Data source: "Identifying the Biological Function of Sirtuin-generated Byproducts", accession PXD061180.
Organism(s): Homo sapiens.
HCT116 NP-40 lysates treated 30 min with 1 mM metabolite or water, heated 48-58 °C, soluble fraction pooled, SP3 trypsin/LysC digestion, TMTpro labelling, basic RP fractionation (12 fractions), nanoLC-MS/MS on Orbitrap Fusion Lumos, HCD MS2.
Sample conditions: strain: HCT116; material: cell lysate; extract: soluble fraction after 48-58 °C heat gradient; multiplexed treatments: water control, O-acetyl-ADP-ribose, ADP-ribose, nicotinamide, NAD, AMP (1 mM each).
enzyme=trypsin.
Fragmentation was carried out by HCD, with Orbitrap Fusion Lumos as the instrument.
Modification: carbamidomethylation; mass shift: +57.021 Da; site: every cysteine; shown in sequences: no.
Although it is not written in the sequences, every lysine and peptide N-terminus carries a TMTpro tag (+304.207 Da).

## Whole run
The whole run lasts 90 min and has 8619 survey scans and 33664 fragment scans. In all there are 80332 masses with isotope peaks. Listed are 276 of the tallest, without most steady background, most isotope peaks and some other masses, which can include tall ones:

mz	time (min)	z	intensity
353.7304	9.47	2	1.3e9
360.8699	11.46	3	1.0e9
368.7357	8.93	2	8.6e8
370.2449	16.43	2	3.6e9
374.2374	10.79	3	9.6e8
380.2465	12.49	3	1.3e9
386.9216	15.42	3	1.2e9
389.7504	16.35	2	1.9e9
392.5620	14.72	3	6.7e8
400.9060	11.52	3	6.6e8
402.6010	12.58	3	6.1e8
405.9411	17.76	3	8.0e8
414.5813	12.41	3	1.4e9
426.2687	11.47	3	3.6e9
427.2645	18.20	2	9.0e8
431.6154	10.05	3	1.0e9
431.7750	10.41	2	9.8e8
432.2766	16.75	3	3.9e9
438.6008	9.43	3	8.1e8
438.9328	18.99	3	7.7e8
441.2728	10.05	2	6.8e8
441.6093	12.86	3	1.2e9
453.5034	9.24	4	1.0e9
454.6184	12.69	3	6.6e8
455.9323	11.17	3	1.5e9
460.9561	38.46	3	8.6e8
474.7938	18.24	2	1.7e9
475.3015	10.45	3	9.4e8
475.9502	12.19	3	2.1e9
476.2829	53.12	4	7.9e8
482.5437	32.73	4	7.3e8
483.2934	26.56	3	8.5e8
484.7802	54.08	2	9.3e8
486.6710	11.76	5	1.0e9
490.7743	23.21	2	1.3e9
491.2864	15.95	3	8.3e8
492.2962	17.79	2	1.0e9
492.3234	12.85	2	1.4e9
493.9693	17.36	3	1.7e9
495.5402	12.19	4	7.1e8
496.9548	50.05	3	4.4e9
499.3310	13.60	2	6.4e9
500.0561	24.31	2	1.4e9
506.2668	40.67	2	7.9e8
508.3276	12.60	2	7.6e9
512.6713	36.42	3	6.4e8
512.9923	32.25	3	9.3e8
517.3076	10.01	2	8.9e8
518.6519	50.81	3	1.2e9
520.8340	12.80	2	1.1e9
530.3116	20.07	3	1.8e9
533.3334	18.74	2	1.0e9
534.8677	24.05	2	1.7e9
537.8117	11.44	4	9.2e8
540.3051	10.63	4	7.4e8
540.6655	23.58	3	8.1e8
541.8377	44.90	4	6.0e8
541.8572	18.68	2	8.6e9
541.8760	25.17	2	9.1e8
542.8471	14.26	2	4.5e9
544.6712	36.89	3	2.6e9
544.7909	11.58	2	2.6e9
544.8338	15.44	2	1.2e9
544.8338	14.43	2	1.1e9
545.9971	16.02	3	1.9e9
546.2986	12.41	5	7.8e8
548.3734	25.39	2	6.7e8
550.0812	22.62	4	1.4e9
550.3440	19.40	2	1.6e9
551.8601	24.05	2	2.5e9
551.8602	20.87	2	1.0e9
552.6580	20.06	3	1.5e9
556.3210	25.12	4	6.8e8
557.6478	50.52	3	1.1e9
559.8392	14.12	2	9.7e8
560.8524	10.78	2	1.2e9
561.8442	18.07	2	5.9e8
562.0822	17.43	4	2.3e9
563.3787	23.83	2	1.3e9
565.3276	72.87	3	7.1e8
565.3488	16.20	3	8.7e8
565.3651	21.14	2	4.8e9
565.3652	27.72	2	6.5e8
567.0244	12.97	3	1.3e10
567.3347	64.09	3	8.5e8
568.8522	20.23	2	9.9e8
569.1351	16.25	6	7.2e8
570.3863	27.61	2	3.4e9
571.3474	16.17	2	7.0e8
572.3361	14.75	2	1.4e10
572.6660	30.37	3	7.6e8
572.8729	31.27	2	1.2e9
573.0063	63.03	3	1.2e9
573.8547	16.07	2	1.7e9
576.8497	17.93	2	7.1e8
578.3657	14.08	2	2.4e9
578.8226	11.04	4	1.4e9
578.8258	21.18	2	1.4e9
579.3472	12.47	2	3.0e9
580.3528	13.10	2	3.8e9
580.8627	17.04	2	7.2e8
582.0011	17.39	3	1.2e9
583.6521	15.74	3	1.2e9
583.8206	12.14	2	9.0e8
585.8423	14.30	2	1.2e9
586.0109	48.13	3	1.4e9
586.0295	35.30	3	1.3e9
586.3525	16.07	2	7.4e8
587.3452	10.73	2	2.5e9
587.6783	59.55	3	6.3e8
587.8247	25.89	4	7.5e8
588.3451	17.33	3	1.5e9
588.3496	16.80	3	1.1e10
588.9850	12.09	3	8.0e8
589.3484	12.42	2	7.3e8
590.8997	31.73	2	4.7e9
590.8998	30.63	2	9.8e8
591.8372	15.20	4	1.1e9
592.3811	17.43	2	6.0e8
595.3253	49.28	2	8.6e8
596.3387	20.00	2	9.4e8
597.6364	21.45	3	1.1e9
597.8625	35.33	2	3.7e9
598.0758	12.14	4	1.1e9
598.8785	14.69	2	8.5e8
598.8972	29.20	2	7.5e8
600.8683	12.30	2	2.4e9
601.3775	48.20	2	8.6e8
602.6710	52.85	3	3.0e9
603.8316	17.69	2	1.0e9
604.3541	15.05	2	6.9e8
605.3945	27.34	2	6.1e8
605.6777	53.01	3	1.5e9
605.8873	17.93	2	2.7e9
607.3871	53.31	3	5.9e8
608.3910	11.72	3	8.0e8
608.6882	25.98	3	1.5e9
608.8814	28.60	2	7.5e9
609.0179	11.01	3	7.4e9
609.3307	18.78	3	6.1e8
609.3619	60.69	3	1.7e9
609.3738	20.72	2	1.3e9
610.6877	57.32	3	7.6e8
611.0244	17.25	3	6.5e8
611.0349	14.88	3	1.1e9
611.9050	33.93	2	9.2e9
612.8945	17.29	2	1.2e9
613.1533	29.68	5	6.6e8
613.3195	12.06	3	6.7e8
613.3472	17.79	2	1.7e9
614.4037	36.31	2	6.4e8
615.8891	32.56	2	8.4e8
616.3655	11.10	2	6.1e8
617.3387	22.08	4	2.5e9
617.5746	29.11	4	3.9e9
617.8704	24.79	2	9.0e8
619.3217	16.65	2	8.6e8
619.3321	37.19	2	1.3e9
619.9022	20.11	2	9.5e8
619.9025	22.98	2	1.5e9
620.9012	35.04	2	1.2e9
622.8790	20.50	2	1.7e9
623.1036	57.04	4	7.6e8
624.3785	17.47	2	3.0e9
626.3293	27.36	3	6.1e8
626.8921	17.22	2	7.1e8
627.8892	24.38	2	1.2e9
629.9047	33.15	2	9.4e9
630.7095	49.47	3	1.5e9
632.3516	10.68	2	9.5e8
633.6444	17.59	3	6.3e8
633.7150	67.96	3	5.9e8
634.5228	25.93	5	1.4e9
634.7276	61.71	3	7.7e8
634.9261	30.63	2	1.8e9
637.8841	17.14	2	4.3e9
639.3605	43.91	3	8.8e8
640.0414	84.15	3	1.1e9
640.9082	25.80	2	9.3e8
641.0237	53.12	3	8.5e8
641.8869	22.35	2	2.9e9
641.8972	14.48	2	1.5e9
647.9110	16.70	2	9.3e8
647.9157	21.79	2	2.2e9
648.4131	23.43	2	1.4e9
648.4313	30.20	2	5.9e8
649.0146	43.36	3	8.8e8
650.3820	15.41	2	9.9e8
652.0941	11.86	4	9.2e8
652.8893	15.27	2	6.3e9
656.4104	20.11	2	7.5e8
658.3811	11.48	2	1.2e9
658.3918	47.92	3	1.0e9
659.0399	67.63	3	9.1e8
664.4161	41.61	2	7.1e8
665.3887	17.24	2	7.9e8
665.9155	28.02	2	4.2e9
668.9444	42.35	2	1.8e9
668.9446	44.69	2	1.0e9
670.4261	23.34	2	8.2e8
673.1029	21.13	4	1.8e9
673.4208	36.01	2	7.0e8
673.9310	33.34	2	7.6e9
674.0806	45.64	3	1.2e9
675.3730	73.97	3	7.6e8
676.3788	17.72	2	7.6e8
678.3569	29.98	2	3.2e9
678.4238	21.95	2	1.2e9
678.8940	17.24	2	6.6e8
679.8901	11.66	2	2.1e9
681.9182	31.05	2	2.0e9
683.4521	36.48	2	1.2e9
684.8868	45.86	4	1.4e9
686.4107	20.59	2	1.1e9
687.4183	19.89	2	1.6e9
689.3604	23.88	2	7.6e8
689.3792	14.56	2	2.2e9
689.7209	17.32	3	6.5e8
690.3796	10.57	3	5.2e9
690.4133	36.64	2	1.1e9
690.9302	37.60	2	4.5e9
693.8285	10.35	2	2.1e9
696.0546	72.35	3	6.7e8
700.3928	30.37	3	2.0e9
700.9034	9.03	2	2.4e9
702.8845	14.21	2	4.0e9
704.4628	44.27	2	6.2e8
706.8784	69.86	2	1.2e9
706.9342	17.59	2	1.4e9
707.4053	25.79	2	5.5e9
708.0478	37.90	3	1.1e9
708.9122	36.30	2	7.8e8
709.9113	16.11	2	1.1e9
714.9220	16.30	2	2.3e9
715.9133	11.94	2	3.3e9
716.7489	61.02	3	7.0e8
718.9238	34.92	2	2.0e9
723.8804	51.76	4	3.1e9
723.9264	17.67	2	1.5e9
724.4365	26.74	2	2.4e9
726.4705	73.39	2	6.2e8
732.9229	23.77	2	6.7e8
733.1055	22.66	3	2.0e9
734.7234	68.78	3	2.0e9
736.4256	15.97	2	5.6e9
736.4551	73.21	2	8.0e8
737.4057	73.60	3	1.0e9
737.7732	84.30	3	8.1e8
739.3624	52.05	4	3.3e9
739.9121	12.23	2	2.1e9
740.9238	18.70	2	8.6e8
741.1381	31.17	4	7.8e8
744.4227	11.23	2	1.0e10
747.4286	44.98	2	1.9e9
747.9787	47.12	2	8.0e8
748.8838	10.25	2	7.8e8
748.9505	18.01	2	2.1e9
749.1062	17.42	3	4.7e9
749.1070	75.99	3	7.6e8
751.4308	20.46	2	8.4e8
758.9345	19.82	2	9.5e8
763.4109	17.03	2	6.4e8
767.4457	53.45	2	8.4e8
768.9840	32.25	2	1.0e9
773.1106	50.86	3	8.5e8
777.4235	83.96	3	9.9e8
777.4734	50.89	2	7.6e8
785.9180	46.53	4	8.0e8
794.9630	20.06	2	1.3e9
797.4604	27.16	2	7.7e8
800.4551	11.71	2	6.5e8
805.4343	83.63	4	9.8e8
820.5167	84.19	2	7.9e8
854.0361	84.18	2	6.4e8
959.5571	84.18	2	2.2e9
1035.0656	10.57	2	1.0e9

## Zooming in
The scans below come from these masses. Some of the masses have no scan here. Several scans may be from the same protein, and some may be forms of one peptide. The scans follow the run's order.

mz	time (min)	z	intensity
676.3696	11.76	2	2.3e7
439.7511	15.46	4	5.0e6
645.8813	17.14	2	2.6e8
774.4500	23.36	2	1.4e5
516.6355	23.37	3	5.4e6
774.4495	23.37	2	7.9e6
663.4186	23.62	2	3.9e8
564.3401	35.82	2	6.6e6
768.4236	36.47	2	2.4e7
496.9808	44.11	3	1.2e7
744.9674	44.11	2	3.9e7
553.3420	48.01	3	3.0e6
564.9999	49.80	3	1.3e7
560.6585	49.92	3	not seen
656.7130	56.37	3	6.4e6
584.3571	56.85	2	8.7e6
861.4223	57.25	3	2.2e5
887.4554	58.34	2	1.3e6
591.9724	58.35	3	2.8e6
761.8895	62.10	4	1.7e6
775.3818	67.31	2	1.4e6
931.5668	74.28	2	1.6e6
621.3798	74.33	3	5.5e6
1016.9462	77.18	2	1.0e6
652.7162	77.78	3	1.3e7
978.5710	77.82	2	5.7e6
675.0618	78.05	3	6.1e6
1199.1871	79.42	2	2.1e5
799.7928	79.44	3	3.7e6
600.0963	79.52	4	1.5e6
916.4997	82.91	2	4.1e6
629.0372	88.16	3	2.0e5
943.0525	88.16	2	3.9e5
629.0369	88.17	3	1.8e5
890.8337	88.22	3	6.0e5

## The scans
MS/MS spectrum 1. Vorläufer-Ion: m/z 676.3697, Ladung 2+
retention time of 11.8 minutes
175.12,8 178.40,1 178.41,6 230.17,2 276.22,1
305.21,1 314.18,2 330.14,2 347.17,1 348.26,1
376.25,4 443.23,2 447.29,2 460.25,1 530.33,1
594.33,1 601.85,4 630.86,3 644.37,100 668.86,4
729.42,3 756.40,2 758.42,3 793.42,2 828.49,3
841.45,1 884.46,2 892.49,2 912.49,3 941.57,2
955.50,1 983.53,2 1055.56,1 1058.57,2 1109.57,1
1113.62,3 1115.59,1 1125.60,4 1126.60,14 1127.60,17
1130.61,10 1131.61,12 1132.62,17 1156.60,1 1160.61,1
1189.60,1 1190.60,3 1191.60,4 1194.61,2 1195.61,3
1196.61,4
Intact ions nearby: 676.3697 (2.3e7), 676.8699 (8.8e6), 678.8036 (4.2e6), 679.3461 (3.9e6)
Explained peaks: 175.12 -> y1, 305.21 -> cleaved tag, 330.14 -> y3-NH3, 347.17 -> y3, 348.26 -> a1, 376.25 -> b1, 443.23 -> y4-NH3, 447.29 -> b2, 460.25 -> y4, 530.33 -> b3-CH4SO, 594.33 -> b3, 644.37 -> precursor-CH4SO++, 729.42 -> b5-CH4SO, 758.42 -> y7, 793.42 -> b5, 828.49 -> b6-CH4SO, 841.45 -> y8-CH4SO, 892.49 -> b6, 912.49 -> y9-CH4SO, 941.57 -> b7-CH4SO, 1113.62 -> b9-CH4SO
Top candidate: AAM(+15.99)AQVIGDR
Reliability: 90%
Runners-up: none
Source protein: N-acylethanolamine-hydrolyzing acid amidase (NAAA, Q02083)

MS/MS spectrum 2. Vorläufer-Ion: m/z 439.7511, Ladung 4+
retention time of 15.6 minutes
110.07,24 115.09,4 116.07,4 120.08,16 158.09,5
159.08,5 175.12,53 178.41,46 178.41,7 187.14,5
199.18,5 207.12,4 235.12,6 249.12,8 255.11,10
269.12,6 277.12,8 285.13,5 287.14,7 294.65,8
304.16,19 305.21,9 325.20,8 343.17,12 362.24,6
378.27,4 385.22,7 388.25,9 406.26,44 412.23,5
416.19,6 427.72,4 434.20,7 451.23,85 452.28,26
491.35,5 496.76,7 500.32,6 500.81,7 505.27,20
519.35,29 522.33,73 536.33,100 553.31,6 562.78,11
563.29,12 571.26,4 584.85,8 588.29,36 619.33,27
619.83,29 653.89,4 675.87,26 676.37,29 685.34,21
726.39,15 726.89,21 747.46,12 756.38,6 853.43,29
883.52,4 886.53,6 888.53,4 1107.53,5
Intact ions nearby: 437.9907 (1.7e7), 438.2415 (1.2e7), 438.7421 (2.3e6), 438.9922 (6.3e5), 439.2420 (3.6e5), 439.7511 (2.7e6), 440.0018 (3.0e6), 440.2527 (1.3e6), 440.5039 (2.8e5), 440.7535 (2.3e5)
Explained peaks: 110.07 -> immonium H, 120.08 -> immonium F, 158.09 -> y1-NH3, 175.12 -> y1, 207.12 -> internal PH-CO, 235.12 -> internal PH, 249.12 -> internal FE-CO, 277.12 -> internal FE, 285.13 -> internal HF, 287.14 -> y2-NH3, 294.65 -> y4++, 304.16 -> y2, 305.21 -> cleaved tag, 325.20 -> internal RPA, 343.17 -> y5++, 378.27 -> a1, 385.22 -> internal IDR, 406.26 -> b1, 434.20 -> y3-NH3, 451.23 -> y3, 452.28 -> b5++, 491.35 -> a2, 496.76 -> y8-NH3++, 500.81 -> b6++, 505.27 -> y8++, 519.35 -> b2, 536.33 -> b7++, 562.78 -> y9++, 563.29 -> y9++ isotope, 571.26 -> y4-NH3, 584.85 -> b8++, 588.29 -> y4, 619.33 -> y10++, 619.83 -> y10++ isotope, 675.87 -> y11++, 676.37 -> y11++ isotope, 685.34 -> y5, 747.46 -> b4, 756.38 -> y6, 853.43 -> y7, 886.53 -> b5-NH3, 1107.53 -> y9-NH3
Top candidate: TLIDRPAPHFER
Reliability: 99%
Runners-up: none
Source protein: Band 4.1-like protein 2 (EPB41L2, O43491)

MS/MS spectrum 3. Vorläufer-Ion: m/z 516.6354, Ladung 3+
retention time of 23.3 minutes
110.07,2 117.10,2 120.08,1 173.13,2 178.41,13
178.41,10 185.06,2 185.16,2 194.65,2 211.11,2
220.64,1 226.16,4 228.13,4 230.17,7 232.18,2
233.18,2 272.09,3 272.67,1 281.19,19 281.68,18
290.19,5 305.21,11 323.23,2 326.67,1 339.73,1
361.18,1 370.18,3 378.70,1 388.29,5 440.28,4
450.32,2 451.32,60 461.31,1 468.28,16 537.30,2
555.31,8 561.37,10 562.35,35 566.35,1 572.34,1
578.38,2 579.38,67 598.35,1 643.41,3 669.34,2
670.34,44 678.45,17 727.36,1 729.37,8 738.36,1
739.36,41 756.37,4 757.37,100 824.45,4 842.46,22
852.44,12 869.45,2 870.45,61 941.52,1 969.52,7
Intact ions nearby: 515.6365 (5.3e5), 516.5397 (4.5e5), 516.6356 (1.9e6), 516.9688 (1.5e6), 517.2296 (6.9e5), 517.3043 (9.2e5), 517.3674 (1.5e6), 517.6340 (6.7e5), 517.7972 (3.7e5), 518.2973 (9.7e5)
Explained peaks: 226.16 -> y1++, 228.13 -> internal VQ, 281.68 -> y2-NH3++, 290.19 -> y2++, 305.21 -> cleaved tag, 339.73 -> y3++, 440.28 -> a1, 451.32 -> y1, 468.28 -> b1, 537.30 -> b2-H2O, 555.31 -> b2, 561.37 -> y2-H2O, 562.35 -> y2-NH3, 579.38 -> y2, 670.34 -> b3, 678.45 -> y3, 729.37 -> a4, 739.36 -> b4-H2O, 757.37 -> b4, 842.46 -> a5, 852.44 -> b5-H2O, 870.45 -> b5, 941.52 -> a6, 969.52 -> b6
Top candidate: YSDSLVQK
Reliability: 99%
Runners-up: none
Source protein: DNA mismatch repair protein Msh6 (MSH6, P52701)

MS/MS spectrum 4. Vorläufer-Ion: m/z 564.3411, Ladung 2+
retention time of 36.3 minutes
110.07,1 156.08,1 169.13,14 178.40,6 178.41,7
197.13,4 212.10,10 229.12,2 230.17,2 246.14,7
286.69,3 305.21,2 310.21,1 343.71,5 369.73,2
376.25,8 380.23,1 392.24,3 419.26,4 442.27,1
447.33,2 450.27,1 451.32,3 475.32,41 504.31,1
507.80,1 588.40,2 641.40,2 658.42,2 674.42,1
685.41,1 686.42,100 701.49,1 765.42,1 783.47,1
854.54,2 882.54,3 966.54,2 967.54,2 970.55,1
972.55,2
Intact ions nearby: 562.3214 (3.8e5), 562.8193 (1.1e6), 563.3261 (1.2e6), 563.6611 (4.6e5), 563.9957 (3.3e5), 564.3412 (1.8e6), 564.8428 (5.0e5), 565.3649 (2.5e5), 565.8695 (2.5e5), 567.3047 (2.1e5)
Explained peaks: 169.13 -> internal VP-CO, 197.13 -> internal VP, 212.10 -> internal PN, 229.12 -> y2-NH3, 246.14 -> y2, 305.21 -> cleaved tag, 310.21 -> internal PVI, 376.25 -> b1, 442.27 -> y4, 447.33 -> a2, 475.32 -> b2, 658.42 -> a4, 686.42 -> b4, 783.47 -> b5, 854.54 -> a6, 882.54 -> b6
Top candidate: AVPNPVIN
Reliability: 95%
Runners-up: none
Source protein: Polyadenylate-binding protein 1 (PABPC1, P11940)

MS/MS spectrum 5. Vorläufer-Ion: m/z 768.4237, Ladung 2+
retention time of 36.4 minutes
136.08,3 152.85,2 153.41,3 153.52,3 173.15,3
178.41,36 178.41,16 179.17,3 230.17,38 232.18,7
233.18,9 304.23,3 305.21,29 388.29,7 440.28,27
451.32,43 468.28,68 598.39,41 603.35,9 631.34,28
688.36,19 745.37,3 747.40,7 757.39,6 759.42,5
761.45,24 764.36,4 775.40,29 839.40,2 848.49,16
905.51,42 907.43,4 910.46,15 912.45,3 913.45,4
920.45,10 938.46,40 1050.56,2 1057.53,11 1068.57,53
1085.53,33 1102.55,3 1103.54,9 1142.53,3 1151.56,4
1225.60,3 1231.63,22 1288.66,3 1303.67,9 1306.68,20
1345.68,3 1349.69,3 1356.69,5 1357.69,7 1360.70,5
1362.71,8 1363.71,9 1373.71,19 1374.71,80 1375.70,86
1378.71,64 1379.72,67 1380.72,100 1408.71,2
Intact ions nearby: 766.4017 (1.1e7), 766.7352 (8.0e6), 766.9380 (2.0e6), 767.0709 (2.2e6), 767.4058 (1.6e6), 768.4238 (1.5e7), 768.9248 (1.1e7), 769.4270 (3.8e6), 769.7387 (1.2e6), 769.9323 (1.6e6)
Explained peaks: 136.08 -> immonium Y, 305.21 -> cleaved tag, 440.28 -> a1, 451.32 -> y1, 468.28 -> b1, 598.39 -> y2, 603.35 -> a2, 631.34 -> b2, 688.36 -> b3, 747.40 -> a4, 757.39 -> b4-H2O, 759.42 -> precursor-H2O++, 761.45 -> y3, 775.40 -> b4, 848.49 -> y4, 905.51 -> y5, 910.46 -> a5, 920.45 -> b5-H2O, 938.46 -> b5, 1050.56 -> y6-H2O, 1057.53 -> a6, 1068.57 -> y6, 1085.53 -> b6
Top candidate: YYGSYFK
Reliability: 99%
Runners-up: none
Source protein: Serine/threonine-protein kinase 3 (STK3, Q13188) (or a close relative)

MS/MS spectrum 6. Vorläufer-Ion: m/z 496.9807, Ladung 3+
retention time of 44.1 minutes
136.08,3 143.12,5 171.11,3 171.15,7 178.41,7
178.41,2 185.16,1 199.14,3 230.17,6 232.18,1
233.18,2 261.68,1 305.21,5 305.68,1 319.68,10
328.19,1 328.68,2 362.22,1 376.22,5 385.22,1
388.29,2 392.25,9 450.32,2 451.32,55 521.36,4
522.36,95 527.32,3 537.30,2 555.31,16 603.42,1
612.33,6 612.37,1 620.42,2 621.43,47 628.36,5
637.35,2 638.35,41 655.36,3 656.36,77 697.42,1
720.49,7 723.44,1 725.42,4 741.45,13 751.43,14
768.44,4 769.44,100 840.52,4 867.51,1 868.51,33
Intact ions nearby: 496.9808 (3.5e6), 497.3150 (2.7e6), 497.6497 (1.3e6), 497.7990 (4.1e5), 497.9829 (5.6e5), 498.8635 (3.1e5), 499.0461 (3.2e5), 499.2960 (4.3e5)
Explained peaks: 136.08 -> immonium Y, 143.12 -> internal VA-CO, 171.11 -> internal VA, 171.15 -> internal VV-CO, 199.14 -> internal VV, 261.68 -> y2++, 305.21 -> cleaved tag, 392.25 -> b1, 451.32 -> y1, 522.36 -> y2, 527.32 -> a2, 537.30 -> b2-H2O, 555.31 -> b2, 603.42 -> y3-H2O, 621.43 -> y3, 628.36 -> a3, 638.35 -> b3-H2O, 656.36 -> b3, 720.49 -> y4, 741.45 -> a4, 751.43 -> b4-H2O, 769.44 -> b4, 840.52 -> a5, 868.51 -> b5
Top candidate: SYTLVVAK
Reliability: 99%
Runners-up: none
Source protein: Band 4.1-like protein 2 (EPB41L2, O43491)

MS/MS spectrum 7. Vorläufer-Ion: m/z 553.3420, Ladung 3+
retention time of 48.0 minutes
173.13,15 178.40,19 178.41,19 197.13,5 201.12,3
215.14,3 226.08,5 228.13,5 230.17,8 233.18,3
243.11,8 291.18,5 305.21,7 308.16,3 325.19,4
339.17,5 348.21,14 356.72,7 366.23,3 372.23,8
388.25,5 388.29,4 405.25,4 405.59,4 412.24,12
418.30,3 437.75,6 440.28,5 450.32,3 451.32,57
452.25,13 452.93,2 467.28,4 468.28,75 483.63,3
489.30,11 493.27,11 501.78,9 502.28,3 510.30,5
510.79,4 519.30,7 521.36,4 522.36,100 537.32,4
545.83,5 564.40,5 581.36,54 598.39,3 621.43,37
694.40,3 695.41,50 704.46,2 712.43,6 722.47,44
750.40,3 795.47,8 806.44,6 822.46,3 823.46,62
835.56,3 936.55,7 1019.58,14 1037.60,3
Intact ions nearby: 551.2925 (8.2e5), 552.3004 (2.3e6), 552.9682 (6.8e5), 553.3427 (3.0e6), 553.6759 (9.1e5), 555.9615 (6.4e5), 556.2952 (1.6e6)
Explained peaks: 173.13 -> internal TV-CO, 197.13 -> internal LT-H2O, 201.12 -> internal TV, 215.14 -> internal LT, 228.13 -> internal IN, 243.11 -> internal NQ, 305.21 -> cleaved tag, 440.28 -> a1, 451.32 -> y1, 468.28 -> b1, 522.36 -> y2, 581.36 -> b2, 621.43 -> y3, 695.41 -> b3, 704.46 -> y4-H2O, 722.47 -> y4, 795.47 -> a4, 806.44 -> b4-NH3, 823.46 -> b4, 835.56 -> y5, 936.55 -> b5, 1019.58 -> b6-H2O, 1037.60 -> b6
Top candidate: YINQLTVAK
Reliability: 99%
Runners-up: none
Source protein: Sorting nexin-25 (SNX25, Q9H3E2)

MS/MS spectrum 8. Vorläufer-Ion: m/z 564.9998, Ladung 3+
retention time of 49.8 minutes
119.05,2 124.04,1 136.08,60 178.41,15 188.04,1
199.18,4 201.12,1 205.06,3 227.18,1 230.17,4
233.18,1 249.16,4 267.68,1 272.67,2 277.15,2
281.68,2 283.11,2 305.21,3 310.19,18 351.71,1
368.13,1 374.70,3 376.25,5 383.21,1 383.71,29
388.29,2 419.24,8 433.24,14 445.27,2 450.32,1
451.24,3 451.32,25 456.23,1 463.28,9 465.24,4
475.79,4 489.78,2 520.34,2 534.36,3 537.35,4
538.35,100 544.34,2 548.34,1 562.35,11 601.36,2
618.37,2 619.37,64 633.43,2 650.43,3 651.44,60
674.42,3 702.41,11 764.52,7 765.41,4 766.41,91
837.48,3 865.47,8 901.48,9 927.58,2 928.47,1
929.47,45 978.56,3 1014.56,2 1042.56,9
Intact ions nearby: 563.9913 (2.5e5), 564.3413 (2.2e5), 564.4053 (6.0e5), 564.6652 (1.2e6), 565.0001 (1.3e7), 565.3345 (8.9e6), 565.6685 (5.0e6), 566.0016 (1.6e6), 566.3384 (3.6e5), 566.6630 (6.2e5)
Explained peaks: 136.08 -> immonium Y, 199.18 -> internal LI-CO, 201.12 -> internal IS, 205.06 -> internal GM(+15.99), 227.18 -> internal LI, 249.16 -> internal YL-CO, 277.15 -> internal YL, 305.21 -> cleaved tag, 368.13 -> internal GM(+15.99)Y, 376.25 -> b1, 445.27 -> b2-H2O, 451.32 -> y1, 463.28 -> b2, 520.34 -> y2-H2O, 534.36 -> a3, 538.35 -> y2, 544.34 -> b3-H2O, 562.35 -> b3, 601.36 -> b4-H2O, 619.37 -> b4, 633.43 -> y3-H2O, 651.44 -> y3, 702.41 -> b5-CH4SO, 764.52 -> y4, 766.41 -> b5, 865.47 -> b6-CH4SO, 901.48 -> a6, 927.58 -> y5, 929.47 -> b6, 978.56 -> b7-CH4SO, 1014.56 -> a7, 1042.56 -> b7
Top candidate: ASVGM(+15.99)YLISK
Reliability: 99%
Runners-up: none
Source protein: Asparagine synthetase [glutamine-hydrolyzing] (ASNS, P08243)

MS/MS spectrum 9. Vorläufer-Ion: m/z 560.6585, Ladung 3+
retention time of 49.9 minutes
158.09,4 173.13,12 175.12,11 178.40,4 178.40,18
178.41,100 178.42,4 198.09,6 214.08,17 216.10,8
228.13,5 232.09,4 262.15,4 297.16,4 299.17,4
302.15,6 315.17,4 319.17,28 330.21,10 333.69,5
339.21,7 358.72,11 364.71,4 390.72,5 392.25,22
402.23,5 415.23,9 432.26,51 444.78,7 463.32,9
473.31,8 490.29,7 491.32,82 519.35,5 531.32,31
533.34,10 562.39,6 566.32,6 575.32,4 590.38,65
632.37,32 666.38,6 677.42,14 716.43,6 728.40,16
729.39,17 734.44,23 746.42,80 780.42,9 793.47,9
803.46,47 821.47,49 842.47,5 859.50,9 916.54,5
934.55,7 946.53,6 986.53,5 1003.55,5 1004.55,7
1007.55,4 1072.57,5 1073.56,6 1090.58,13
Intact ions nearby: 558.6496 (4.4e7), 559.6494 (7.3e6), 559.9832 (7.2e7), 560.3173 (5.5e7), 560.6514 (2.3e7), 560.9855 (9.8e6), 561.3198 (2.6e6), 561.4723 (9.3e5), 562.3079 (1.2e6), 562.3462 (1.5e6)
Explained peaks: 158.09 -> y1-NH3, 175.12 -> y1, 198.09 -> internal NT-H2O, 214.08 -> internal SGS-H2O, 216.10 -> internal NT, 228.13 -> internal IN, 232.09 -> internal SGS, 262.15 -> y2, 297.16 -> internal SIN-H2O, 302.15 -> y3-NH3, 315.17 -> internal SIN, 319.17 -> y3, 364.71 -> y7-H2O++, 392.25 -> b1, 415.23 -> y4-NH3, 432.26 -> y4, 463.32 -> a2, 473.31 -> b2-H2O, 491.32 -> b2, 531.32 -> y5, 562.39 -> a3, 590.38 -> b3, 632.37 -> y6, 677.42 -> b4, 716.43 -> b5-H2O, 728.40 -> y7-H2O, 729.39 -> y7-NH3, 734.44 -> b5, 746.42 -> y7, 793.47 -> a6, 803.46 -> b6-H2O, 821.47 -> b6, 842.47 -> y8-NH3, 859.50 -> y8, 916.54 -> b7-H2O, 934.55 -> b7, 946.53 -> y9, 986.53 -> y10-NH3, 1003.55 -> y10, 1072.57 -> y11-H2O, 1073.56 -> y11-NH3, 1090.58 -> y11
Top candidate: SVVSGSINTVLGSR
Reliability: 99%
Runners-up: none
Source protein: Perilipin-2 (PLIN2, Q99541)

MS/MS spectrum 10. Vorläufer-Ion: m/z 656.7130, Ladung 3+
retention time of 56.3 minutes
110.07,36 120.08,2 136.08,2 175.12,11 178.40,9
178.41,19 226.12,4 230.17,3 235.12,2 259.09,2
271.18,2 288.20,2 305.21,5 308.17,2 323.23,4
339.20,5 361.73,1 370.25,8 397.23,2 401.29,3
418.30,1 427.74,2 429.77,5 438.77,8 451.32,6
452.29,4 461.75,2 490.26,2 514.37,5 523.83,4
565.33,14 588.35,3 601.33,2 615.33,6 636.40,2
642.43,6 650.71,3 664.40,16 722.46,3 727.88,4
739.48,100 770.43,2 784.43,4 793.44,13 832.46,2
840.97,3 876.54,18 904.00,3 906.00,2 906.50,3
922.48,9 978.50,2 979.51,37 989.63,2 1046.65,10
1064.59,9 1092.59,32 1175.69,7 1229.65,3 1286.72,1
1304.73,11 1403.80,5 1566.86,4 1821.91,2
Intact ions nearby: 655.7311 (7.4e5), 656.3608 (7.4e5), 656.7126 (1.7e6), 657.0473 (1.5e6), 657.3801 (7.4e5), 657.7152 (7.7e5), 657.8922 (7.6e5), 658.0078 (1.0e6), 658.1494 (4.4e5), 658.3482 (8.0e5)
Explained peaks: 110.07 -> immonium H, 136.08 -> immonium Y, 175.12 -> y1, 226.12 -> internal PQ, 235.12 -> internal HP, 259.09 -> internal EE, 271.18 -> y2-NH3, 288.20 -> y2, 305.21 -> cleaved tag, 308.17 -> internal GLH, 339.20 -> internal PQI, 361.73 -> y6-NH3++, 370.25 -> y6++, 401.29 -> y3, 438.77 -> y7++, 452.29 -> internal PQII, 514.37 -> y4, 523.83 -> y9++, 565.33 -> b2, 588.35 -> y10++, 615.33 -> b8++, 636.40 -> a3, 642.43 -> y5, 650.71 -> precursor-H2O+++, 664.40 -> b3, 722.46 -> y6-NH3, 727.88 -> b10++, 739.48 -> y6, 784.43 -> b11++, 793.44 -> b4, 840.97 -> b12++, 876.54 -> y7, 922.48 -> b5, 979.51 -> b6, 989.63 -> y8, 1046.65 -> y9, 1064.59 -> a7, 1092.59 -> b7, 1175.69 -> y10, 1229.65 -> b8, 1286.72 -> y11-H2O, 1304.73 -> y11, 1403.80 -> y12, 1566.86 -> y13
Top candidate: PYVEEGLHPQIIIR
Reliability: 99%
Runners-up: none
Source protein: T-complex protein 1 subunit eta (CCT7, Q99832)

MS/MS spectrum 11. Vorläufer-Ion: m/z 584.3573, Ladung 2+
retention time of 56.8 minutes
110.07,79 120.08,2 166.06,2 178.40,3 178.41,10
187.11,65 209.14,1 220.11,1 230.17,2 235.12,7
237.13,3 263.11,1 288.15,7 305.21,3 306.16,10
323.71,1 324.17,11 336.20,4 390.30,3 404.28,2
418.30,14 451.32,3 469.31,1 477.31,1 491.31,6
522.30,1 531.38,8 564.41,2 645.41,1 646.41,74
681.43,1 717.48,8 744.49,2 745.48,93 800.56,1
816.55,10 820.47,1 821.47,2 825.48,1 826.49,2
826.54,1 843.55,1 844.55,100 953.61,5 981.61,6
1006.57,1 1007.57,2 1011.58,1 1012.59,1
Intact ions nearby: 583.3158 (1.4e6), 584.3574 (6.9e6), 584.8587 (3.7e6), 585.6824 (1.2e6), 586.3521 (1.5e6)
Explained peaks: 110.07 -> immonium H, 187.11 -> y2, 209.14 -> internal VH-CO, 235.12 -> internal HP, 237.13 -> internal VH, 305.21 -> cleaved tag, 306.16 -> y3-H2O, 324.17 -> y3, 336.20 -> internal VVH, 390.30 -> a1, 418.30 -> b1, 491.31 -> b6++, 522.30 -> y5, 531.38 -> b2, 646.41 -> b3, 717.48 -> a4, 745.48 -> b4, 816.55 -> a5, 826.54 -> b5-H2O, 844.55 -> b5, 953.61 -> a6, 981.61 -> b6
Top candidate: LLDVVHPA
Reliability: 99%
Runners-up: none
Source protein: T-complex protein 1 subunit eta (CCT7, Q99832)

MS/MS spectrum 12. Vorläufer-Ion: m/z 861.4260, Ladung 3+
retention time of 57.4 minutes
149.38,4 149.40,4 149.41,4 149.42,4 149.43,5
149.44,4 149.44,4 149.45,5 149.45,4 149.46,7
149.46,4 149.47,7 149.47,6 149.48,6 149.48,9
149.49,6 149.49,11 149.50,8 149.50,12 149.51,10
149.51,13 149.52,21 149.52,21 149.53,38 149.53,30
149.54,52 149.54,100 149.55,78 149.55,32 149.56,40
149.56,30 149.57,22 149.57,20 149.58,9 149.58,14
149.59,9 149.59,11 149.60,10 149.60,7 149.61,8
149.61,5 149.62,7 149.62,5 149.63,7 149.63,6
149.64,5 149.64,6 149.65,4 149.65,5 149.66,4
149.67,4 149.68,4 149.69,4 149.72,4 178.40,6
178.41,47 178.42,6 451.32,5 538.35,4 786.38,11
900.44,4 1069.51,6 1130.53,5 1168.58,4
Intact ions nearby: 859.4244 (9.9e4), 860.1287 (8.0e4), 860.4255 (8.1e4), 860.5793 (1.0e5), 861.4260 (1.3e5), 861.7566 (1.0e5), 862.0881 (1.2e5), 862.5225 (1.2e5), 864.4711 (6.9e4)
Explained peaks: 451.32 -> y1, 538.35 -> y2, 786.38 -> b4, 900.44 -> y5, 1069.51 -> b6, 1130.53 -> y7, 1168.58 -> b7
Top candidate: SCFSPWVGQVTEDCSSK
Reliability: 90%
Runners-up: none
Source protein: Dermatan-sulfate epimerase (DSE, Q9UL01)

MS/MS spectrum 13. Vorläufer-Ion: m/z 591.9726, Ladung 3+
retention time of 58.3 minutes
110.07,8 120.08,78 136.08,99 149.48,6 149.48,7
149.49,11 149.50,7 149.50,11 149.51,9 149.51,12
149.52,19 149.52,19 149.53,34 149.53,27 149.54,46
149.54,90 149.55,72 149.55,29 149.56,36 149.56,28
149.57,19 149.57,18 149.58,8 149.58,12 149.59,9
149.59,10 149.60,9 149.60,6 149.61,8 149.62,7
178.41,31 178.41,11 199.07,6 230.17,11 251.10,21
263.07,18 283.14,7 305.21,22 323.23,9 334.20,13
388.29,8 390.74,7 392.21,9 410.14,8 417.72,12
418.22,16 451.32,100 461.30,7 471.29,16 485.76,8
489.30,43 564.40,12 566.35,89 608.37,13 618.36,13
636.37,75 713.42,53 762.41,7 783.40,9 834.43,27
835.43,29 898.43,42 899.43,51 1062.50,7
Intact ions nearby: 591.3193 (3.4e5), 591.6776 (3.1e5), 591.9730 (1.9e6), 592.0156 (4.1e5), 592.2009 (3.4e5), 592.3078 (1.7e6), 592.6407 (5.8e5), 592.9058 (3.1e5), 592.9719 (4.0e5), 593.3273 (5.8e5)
Explained peaks: 120.08 -> immonium F, 136.08 -> immonium Y, 263.07 -> internal M(+15.99)D, 305.21 -> cleaved tag, 410.14 -> internal FM(+15.99)D, 451.32 -> y1, 461.30 -> a2, 471.29 -> b2-H2O, 489.30 -> b2, 566.35 -> y2, 608.37 -> a3, 618.36 -> b3-H2O, 636.37 -> b3, 713.42 -> y3, 783.40 -> b4, 834.43 -> b5-CH4SO, 835.43 -> b5-CH4SO isotope, 898.43 -> b5
Top candidate: PSFM(+15.99)DYFDK
Reliability: 99%
Runners-up: none
Source protein: Serine/threonine-protein kinase 3 (STK3, Q13188)

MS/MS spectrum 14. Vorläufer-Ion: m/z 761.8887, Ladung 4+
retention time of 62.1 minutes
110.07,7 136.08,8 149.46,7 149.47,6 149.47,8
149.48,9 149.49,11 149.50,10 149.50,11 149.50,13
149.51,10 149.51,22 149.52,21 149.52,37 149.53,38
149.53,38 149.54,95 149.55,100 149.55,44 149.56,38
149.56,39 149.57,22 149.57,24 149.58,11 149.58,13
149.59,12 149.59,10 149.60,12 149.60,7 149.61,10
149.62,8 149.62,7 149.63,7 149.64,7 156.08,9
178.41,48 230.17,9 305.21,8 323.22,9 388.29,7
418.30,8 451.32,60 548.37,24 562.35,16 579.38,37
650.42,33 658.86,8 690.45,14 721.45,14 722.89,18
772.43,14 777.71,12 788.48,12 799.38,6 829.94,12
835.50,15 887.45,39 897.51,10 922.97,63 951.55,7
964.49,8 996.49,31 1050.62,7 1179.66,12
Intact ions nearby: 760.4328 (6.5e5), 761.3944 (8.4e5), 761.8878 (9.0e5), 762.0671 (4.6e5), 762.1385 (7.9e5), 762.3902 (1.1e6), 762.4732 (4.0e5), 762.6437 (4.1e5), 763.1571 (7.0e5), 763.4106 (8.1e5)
Explained peaks: 110.07 -> immonium H, 136.08 -> immonium Y, 305.21 -> cleaved tag, 418.30 -> b1, 451.32 -> y1, 562.35 -> y2-NH3, 579.38 -> y2, 650.42 -> y3, 658.86 -> b8++, 721.45 -> y4, 722.89 -> b9++, 772.43 -> b10++, 788.48 -> b4, 829.94 -> b11++, 835.50 -> y5, 887.45 -> b12++, 922.97 -> b13++, 951.55 -> b5, 996.49 -> b14++, 1050.62 -> b6, 1179.66 -> b7
Top candidate: ILQEYVEHQVDDAM(+15.99)M(+15.99)ANAAQK
Reliability: 99%
Runners-up: none
Source protein: Asparagine synthetase [glutamine-hydrolyzing] (ASNS, P08243)

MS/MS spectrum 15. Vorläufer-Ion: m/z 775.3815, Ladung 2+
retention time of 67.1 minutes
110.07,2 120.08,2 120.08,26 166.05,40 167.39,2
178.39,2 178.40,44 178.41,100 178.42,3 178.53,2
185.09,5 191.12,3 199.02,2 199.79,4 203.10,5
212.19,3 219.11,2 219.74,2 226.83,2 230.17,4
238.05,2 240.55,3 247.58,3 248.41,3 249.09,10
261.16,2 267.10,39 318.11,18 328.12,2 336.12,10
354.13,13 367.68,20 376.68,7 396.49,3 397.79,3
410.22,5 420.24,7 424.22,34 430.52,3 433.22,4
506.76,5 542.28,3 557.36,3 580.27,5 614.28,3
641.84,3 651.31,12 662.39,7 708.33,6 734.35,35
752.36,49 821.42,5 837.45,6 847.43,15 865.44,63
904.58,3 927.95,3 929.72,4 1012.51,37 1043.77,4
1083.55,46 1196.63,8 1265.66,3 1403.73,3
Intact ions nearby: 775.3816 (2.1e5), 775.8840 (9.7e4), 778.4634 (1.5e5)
Explained peaks: 120.08 -> immonium F, 166.05 -> y1, 191.12 -> internal FA-CO, 203.10 -> y2-CH4SO, 219.11 -> internal FA, 249.09 -> y2-H2O, 261.16 -> internal IF, 267.10 -> y2, 336.12 -> y3-H2O, 354.13 -> y3, 420.24 -> b1, 580.27 -> b2, 651.31 -> b3, 734.35 -> b4-H2O, 752.36 -> b4, 837.45 -> a5, 847.43 -> b5-H2O, 865.44 -> b5, 1012.51 -> b6, 1083.55 -> b7, 1196.63 -> b8, 1265.66 -> b9-H2O
Top candidate: DCATIFALSTM(+15.99)
Reliability: 99%
Runners-up: none
Source protein: Atlastin-3 (ATL3, Q6DD88)

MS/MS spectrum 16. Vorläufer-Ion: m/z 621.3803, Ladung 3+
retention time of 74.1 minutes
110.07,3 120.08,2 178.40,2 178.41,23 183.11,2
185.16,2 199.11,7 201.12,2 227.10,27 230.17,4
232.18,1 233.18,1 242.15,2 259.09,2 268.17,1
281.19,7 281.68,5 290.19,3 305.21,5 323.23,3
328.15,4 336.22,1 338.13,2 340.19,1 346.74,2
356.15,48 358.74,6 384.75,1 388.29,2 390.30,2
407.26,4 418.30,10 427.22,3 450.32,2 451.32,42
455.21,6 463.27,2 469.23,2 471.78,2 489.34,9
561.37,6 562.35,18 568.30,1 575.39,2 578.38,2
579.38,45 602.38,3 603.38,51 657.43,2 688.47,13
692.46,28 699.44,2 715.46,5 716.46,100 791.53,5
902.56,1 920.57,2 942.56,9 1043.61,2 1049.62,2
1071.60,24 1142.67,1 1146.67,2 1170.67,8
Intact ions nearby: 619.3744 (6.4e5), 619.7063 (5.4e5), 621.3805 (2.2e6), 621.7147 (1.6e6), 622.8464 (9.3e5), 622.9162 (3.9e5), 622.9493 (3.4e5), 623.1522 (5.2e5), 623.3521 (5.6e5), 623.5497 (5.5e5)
Explained peaks: 199.11 -> internal PE-CO, 227.10 -> internal PE, 242.15 -> internal IQ, 259.09 -> internal EE, 281.68 -> y2-NH3++, 290.19 -> y2++, 305.21 -> cleaved tag, 338.13 -> internal PEE-H2O, 340.19 -> internal LPE, 346.74 -> y3++, 356.15 -> internal PEE, 390.30 -> a1, 418.30 -> b1, 451.32 -> y1, 455.21 -> internal PEEV, 469.23 -> internal LPEE, 489.34 -> b2, 561.37 -> y2-H2O, 562.35 -> y2-NH3, 568.30 -> internal PEEVI, 575.39 -> a3, 579.38 -> y2, 603.38 -> b3, 688.47 -> a4, 692.46 -> y3, 699.44 -> b4-NH3, 716.46 -> b4, 791.53 -> y4, 902.56 -> y5-H2O, 920.57 -> y5, 942.56 -> b6, 1043.61 -> a7, 1049.62 -> y6, 1071.60 -> b7, 1142.67 -> a8, 1146.67 -> y7, 1170.67 -> b8
Top candidate: LANLPEEVIQK
Reliability: 99%
Runners-up: none
Source protein: DNA mismatch repair protein Msh6 (MSH6, P52701)

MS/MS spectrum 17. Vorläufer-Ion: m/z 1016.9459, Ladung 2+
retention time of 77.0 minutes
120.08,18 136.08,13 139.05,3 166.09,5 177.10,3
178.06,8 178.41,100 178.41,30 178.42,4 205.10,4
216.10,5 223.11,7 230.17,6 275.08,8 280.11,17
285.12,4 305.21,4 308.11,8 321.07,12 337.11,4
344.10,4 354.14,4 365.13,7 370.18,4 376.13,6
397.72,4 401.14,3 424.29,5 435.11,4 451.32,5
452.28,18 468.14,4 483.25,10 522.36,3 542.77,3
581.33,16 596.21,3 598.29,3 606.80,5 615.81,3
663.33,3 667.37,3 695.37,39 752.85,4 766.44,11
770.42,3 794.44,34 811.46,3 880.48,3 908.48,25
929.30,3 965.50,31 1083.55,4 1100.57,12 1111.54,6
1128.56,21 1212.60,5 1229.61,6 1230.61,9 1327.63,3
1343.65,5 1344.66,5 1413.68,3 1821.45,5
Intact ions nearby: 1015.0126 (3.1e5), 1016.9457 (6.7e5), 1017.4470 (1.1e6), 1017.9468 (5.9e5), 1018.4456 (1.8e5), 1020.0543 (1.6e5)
Explained peaks: 120.08 -> immonium F, 136.08 -> immonium Y, 166.09 -> y1, 205.10 -> y2-H2O, 216.10 -> internal TN, 223.11 -> y2, 275.08 -> internal NC, 280.11 -> internal CF-CO, 305.21 -> cleaved tag, 308.11 -> internal CF, 321.07 -> internal CC, 365.13 -> internal CFG, 370.18 -> y3, 376.13 -> internal TNC, 424.29 -> a1, 435.11 -> internal NCC, 452.28 -> b1, 468.14 -> internal CCF, 581.33 -> b2, 667.37 -> a3, 695.37 -> b3, 766.44 -> a4, 794.44 -> b4, 880.48 -> a5, 908.48 -> b5, 965.50 -> b6, 1100.57 -> a7, 1111.54 -> b7-NH3, 1128.56 -> b7, 1229.61 -> b8, 1343.65 -> b9, 1344.66 -> b9 isotope
Top candidate: FENVNGYTNCCFGF
Reliability: 99%
Runners-up: none
Source protein: Asparagine synthetase [glutamine-hydrolyzing] (ASNS, P08243)

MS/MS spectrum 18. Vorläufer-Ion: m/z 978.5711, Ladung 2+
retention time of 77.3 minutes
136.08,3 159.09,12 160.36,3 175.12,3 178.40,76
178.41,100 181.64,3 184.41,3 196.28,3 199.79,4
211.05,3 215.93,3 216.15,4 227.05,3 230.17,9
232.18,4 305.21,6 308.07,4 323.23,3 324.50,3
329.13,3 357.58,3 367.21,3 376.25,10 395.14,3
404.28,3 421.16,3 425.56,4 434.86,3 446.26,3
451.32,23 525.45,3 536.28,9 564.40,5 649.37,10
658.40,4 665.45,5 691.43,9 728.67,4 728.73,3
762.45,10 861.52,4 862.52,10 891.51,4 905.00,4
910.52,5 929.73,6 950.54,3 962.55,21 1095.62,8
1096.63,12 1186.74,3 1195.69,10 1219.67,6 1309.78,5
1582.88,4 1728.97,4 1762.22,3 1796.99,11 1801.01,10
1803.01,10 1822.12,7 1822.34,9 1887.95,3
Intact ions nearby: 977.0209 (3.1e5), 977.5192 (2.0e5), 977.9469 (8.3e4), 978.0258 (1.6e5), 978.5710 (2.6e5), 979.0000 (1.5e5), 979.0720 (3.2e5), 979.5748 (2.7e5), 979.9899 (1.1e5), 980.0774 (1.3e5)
Explained peaks: 305.21 -> cleaved tag, 376.25 -> b1, 451.32 -> y1, 536.28 -> b2, 564.40 -> y2, 649.37 -> b3, 665.45 -> y3, 762.45 -> b4, 861.52 -> b5, 891.51 -> y5-H2O, 1095.62 -> y7
Top candidate: ACLIVSVDETIK
Reliability: 99%
Runners-up: none
Source protein: T-complex protein 1 subunit eta (CCT7, Q99832)

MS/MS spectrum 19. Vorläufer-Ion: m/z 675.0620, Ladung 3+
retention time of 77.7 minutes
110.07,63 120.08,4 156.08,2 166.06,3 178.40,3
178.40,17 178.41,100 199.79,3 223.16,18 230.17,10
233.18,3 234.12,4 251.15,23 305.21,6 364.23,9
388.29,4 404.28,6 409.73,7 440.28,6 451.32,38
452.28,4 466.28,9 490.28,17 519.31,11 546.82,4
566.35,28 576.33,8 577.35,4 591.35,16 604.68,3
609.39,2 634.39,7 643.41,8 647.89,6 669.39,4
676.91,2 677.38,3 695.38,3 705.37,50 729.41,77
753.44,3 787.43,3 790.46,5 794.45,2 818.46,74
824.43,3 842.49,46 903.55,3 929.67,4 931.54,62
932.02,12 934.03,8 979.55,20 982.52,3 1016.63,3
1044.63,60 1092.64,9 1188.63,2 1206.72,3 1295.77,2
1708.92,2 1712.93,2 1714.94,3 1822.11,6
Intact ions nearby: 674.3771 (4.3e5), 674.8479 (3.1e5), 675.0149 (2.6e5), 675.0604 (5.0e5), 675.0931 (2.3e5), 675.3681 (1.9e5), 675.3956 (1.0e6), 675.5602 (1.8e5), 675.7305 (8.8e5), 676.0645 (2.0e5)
Explained peaks: 110.07 -> immonium H, 223.16 -> internal LH-CO, 251.15 -> internal LH, 305.21 -> cleaved tag, 364.23 -> internal ILH, 404.28 -> b1, 451.32 -> y1, 490.28 -> y5++, 519.31 -> b2, 546.82 -> y6++, 566.35 -> y2, 576.33 -> b3, 591.35 -> b8++, 647.89 -> b9++, 669.39 -> precursor-NH3+++, 677.38 -> a4, 705.37 -> b4, 729.41 -> y3, 790.46 -> a5, 818.46 -> b5, 842.49 -> y4, 903.55 -> a6, 931.54 -> b6, 979.55 -> y5, 1016.63 -> a7, 1044.63 -> b7, 1092.64 -> y6
Top candidate: VDGEIILHLYDK
Reliability: 99%
Runners-up: none
Source protein: Asparagine synthetase [glutamine-hydrolyzing] (ASNS, P08243)

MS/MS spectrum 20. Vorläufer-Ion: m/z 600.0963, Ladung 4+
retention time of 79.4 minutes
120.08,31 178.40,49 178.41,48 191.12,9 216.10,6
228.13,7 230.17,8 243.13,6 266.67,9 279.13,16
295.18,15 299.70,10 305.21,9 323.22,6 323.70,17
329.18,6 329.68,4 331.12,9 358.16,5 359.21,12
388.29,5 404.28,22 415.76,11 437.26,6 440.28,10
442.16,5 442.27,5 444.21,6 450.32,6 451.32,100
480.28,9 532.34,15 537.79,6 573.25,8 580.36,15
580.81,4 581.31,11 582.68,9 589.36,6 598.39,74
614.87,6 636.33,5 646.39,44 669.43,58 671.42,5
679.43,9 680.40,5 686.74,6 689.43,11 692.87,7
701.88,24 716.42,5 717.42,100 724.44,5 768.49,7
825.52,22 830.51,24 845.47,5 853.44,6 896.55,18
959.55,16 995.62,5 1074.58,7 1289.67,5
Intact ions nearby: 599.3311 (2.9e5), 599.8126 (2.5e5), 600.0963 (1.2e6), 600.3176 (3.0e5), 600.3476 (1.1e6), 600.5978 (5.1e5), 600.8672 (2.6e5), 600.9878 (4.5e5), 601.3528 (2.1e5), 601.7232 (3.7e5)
Explained peaks: 120.08 -> immonium F, 216.10 -> internal SQ, 228.13 -> internal VAG, 243.13 -> internal LE, 299.70 -> y2++, 305.21 -> cleaved tag, 329.18 -> internal SQL, 331.12 -> internal DSQ, 358.16 -> internal LED, 404.28 -> b1, 444.21 -> internal DSQL, 451.32 -> y1, 532.34 -> b2, 589.36 -> b3, 598.39 -> y2, 646.39 -> b4, 669.43 -> y3, 689.43 -> a5, 717.42 -> b5, 768.49 -> y4, 825.52 -> y5, 830.51 -> b6, 896.55 -> y6, 959.55 -> b7, 995.62 -> y7, 1074.58 -> b8, 1289.67 -> b10
Top candidate: VQGGALEDSQLVAGVAFK
Reliability: 99%
Runners-up: none
Source protein: T-complex protein 1 subunit eta (CCT7, Q99832)

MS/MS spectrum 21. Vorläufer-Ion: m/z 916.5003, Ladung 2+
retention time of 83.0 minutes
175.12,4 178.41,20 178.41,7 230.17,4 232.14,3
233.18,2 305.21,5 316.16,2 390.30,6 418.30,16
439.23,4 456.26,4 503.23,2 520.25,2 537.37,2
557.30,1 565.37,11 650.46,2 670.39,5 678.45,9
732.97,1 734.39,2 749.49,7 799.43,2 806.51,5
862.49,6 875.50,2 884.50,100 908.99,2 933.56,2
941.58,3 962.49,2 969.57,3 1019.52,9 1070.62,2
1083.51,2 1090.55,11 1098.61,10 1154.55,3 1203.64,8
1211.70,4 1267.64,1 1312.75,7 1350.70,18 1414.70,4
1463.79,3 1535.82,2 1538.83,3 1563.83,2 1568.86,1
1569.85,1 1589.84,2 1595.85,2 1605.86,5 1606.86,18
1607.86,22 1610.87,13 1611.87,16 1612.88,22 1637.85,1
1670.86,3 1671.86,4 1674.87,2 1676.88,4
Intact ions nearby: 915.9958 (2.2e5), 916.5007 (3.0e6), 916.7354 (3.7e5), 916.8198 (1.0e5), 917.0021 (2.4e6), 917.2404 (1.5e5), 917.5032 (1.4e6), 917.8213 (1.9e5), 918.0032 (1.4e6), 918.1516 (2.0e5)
Explained peaks: 175.12 -> y1, 305.21 -> cleaved tag, 390.30 -> a1, 418.30 -> b1, 456.26 -> y4-CH4SO, 503.23 -> y4-NH3, 520.25 -> y4, 537.37 -> a2, 557.30 -> y5-CH4SO, 565.37 -> b2, 650.46 -> a3, 670.39 -> y6-CH4SO, 678.45 -> b3, 734.39 -> y6, 749.49 -> b4, 799.43 -> y7-CH4SO, 806.51 -> b5, 884.50 -> precursor-CH4SO++, 941.58 -> a6, 962.49 -> y8-CH4SO, 969.57 -> b6, 1019.52 -> y9-CH4SO, 1070.62 -> a7, 1083.51 -> y9, 1090.55 -> y10-CH4SO, 1098.61 -> b7, 1154.55 -> y10, 1203.64 -> y11-CH4SO, 1211.70 -> b8, 1267.64 -> y11, 1312.75 -> b9, 1350.70 -> y12-CH4SO, 1414.70 -> y12
Top candidate: LFLAGYELTPTM(+15.99)R
Reliability: 99%
Runners-up: none
Source protein: Vacuolar protein sorting-associated protein 26B (VPS26B, Q4G0F5)

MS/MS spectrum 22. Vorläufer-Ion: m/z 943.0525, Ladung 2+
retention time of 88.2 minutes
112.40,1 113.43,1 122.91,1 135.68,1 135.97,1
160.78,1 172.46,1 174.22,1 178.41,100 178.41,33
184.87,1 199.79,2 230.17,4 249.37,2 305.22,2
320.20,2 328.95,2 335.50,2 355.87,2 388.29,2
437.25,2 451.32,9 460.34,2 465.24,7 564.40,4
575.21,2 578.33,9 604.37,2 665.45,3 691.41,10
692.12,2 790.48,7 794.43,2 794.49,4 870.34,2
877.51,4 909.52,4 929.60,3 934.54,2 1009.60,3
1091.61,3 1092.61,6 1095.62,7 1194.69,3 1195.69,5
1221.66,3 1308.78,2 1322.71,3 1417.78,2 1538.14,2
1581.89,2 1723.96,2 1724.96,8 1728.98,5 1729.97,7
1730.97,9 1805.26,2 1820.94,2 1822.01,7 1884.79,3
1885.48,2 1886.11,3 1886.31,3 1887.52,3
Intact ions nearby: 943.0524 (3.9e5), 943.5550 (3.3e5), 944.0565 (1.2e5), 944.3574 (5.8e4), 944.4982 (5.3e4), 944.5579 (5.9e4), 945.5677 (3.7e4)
Against scan 18, the neutral mass is about 71.04 Da lighter. Shared peaks include scan 18's y1, y2, y3 and y7. Moved by the same mass: scan 18's b2 to 465.24 (b1 here), b3 to 578.33 (b2 here), b4 to 691.41 (b3 here), b5 to 790.48 (b4 here).
Explained peaks: 305.22 -> cleaved tag, 437.25 -> a1, 451.32 -> y1, 465.24 -> b1, 564.40 -> y2, 578.33 -> b2, 665.45 -> y3, 691.41 -> b3, 790.48 -> b4, 794.49 -> y4, 877.51 -> b5, 909.52 -> y5, 934.54 -> precursor-NH3++, 1091.61 -> b7, 1095.62 -> y7, 1194.69 -> y8
Top candidate: CLIVSVDETIK
Reliability: 99%
Runners-up: none
Source protein: T-complex protein 1 subunit eta (CCT7, Q99832)

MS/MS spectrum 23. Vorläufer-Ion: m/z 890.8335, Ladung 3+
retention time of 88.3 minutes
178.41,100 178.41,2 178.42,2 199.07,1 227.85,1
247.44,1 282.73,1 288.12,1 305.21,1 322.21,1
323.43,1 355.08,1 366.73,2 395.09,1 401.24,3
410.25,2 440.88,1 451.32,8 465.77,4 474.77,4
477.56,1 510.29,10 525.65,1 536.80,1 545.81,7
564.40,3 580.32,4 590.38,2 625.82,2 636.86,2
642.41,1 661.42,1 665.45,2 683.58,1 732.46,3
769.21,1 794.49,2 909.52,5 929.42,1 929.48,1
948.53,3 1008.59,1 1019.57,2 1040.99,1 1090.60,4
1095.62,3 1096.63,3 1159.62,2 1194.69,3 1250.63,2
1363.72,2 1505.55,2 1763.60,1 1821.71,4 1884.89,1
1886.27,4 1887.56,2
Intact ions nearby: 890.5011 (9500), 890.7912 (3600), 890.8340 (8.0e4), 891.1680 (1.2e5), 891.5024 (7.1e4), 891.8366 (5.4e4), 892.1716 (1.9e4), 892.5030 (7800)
Relative to scan 18, the neutral mass is about 714.35 Da heavier. Recurring here: that scan's y1, y2, y3 and y7. Shifted by that mass: that scan's b1 to 1090.60 (b9 here), b2 to 1250.63 (b10 here), b3 to 1363.72 (b11 here).
Explained peaks: 288.12 -> internal ASE, 305.21 -> cleaved tag, 451.32 -> y1, 564.40 -> y2, 590.38 -> b3, 661.42 -> b4, 665.45 -> y3, 732.46 -> b5, 794.49 -> y4, 909.52 -> y5, 948.53 -> b7, 1008.59 -> y6, 1019.57 -> b8, 1090.60 -> b9, 1095.62 -> y7, 1096.63 -> y7 isotope, 1194.69 -> y8, 1250.63 -> b10, 1363.72 -> b11
Top candidate: ALTAASEAACLIVSVDETIK
Reliability: 99%
Runners-up: none
Source protein: T-complex protein 1 subunit eta (CCT7, Q99832)

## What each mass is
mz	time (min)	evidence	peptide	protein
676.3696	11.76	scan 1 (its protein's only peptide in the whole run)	AAM(+15.99)AQVIGDR	NAAA (rests on one peptide)
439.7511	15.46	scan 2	TLIDRPAPHFER	EPB41L2
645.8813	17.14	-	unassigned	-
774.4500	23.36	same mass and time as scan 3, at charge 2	YSDSLVQK	MSH6
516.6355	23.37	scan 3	YSDSLVQK	MSH6
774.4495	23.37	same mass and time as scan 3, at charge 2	YSDSLVQK	MSH6
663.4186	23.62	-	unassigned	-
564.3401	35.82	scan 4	AVPNPVIN	PABPC1
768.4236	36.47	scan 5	YYGSYFK	STK3 (or a close relative)
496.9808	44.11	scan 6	SYTLVVAK	EPB41L2
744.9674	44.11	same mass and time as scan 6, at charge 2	SYTLVVAK	EPB41L2
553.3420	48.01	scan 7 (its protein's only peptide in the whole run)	YINQLTVAK	SNX25 (rests on one peptide)
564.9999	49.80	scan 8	ASVGM(+15.99)YLISK	ASNS
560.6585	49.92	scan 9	SVVSGSINTVLGSR	PLIN2
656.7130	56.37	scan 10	PYVEEGLHPQIIIR	CCT7
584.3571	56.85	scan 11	LLDVVHPA	CCT7
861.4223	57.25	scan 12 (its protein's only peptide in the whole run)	SCFSPWVGQVTEDCSSK	DSE (rests on one peptide)
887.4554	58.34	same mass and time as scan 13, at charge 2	PSFM(+15.99)DYFDK	STK3
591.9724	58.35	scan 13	PSFM(+15.99)DYFDK	STK3
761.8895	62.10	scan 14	ILQEYVEHQVDDAM(+15.99)M(+15.99)ANAAQK	ASNS
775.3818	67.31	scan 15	DCATIFALSTM(+15.99)	ATL3
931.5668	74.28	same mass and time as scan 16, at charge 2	LANLPEEVIQK	MSH6
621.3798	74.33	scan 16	LANLPEEVIQK	MSH6
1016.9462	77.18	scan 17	FENVNGYTNCCFGF	ASNS
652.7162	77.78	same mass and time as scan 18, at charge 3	ACLIVSVDETIK	CCT7
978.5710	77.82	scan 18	ACLIVSVDETIK	CCT7
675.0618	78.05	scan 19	VDGEIILHLYDK	ASNS
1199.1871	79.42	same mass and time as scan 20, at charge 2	VQGGALEDSQLVAGVAFK	CCT7
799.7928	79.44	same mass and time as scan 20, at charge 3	VQGGALEDSQLVAGVAFK	CCT7
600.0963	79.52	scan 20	VQGGALEDSQLVAGVAFK	CCT7
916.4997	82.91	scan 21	LFLAGYELTPTM(+15.99)R	VPS26B
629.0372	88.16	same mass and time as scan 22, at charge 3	CLIVSVDETIK	CCT7
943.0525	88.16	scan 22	CLIVSVDETIK	CCT7
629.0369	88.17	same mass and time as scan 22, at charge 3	CLIVSVDETIK	CCT7
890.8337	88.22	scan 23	ALTAASEAACLIVSVDETIK	CCT7

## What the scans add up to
- Scans 2 and 6: 2 peptides of Band 4.1-like protein 2 (EPB41L2, O43491). These scans cover residues 87-94 and 530-541 of its 1005 residues.
- Scans 3 and 16: 2 peptides of DNA mismatch repair protein Msh6 (MSH6, P52701). These scans cover residues 469-476 and 1305-1315 of its 1360 residues.
- Scans 5 and 13: 2 peptides of Serine/threonine-protein kinase 3 (STK3, Q13188). These scans cover residues 85-91 and 391-399 of its 491 residues. 1 of the peptides could also come from a close relative.
- Scans 8, 14, 17 and 19: 4 peptides of Asparagine synthetase [glutamine-hydrolyzing] (ASNS, P08243). These scans cover residues 34-47, 96-107, 341-350 and 484-504 of its 561 residues.
- Scans 10, 11, 18, 20, 22 and 23: 6 peptides of T-complex protein 1 subunit eta (CCT7, Q99832). These scans cover residues 68-75, 110-123, 200-217 and 502-521 of its 543 residues.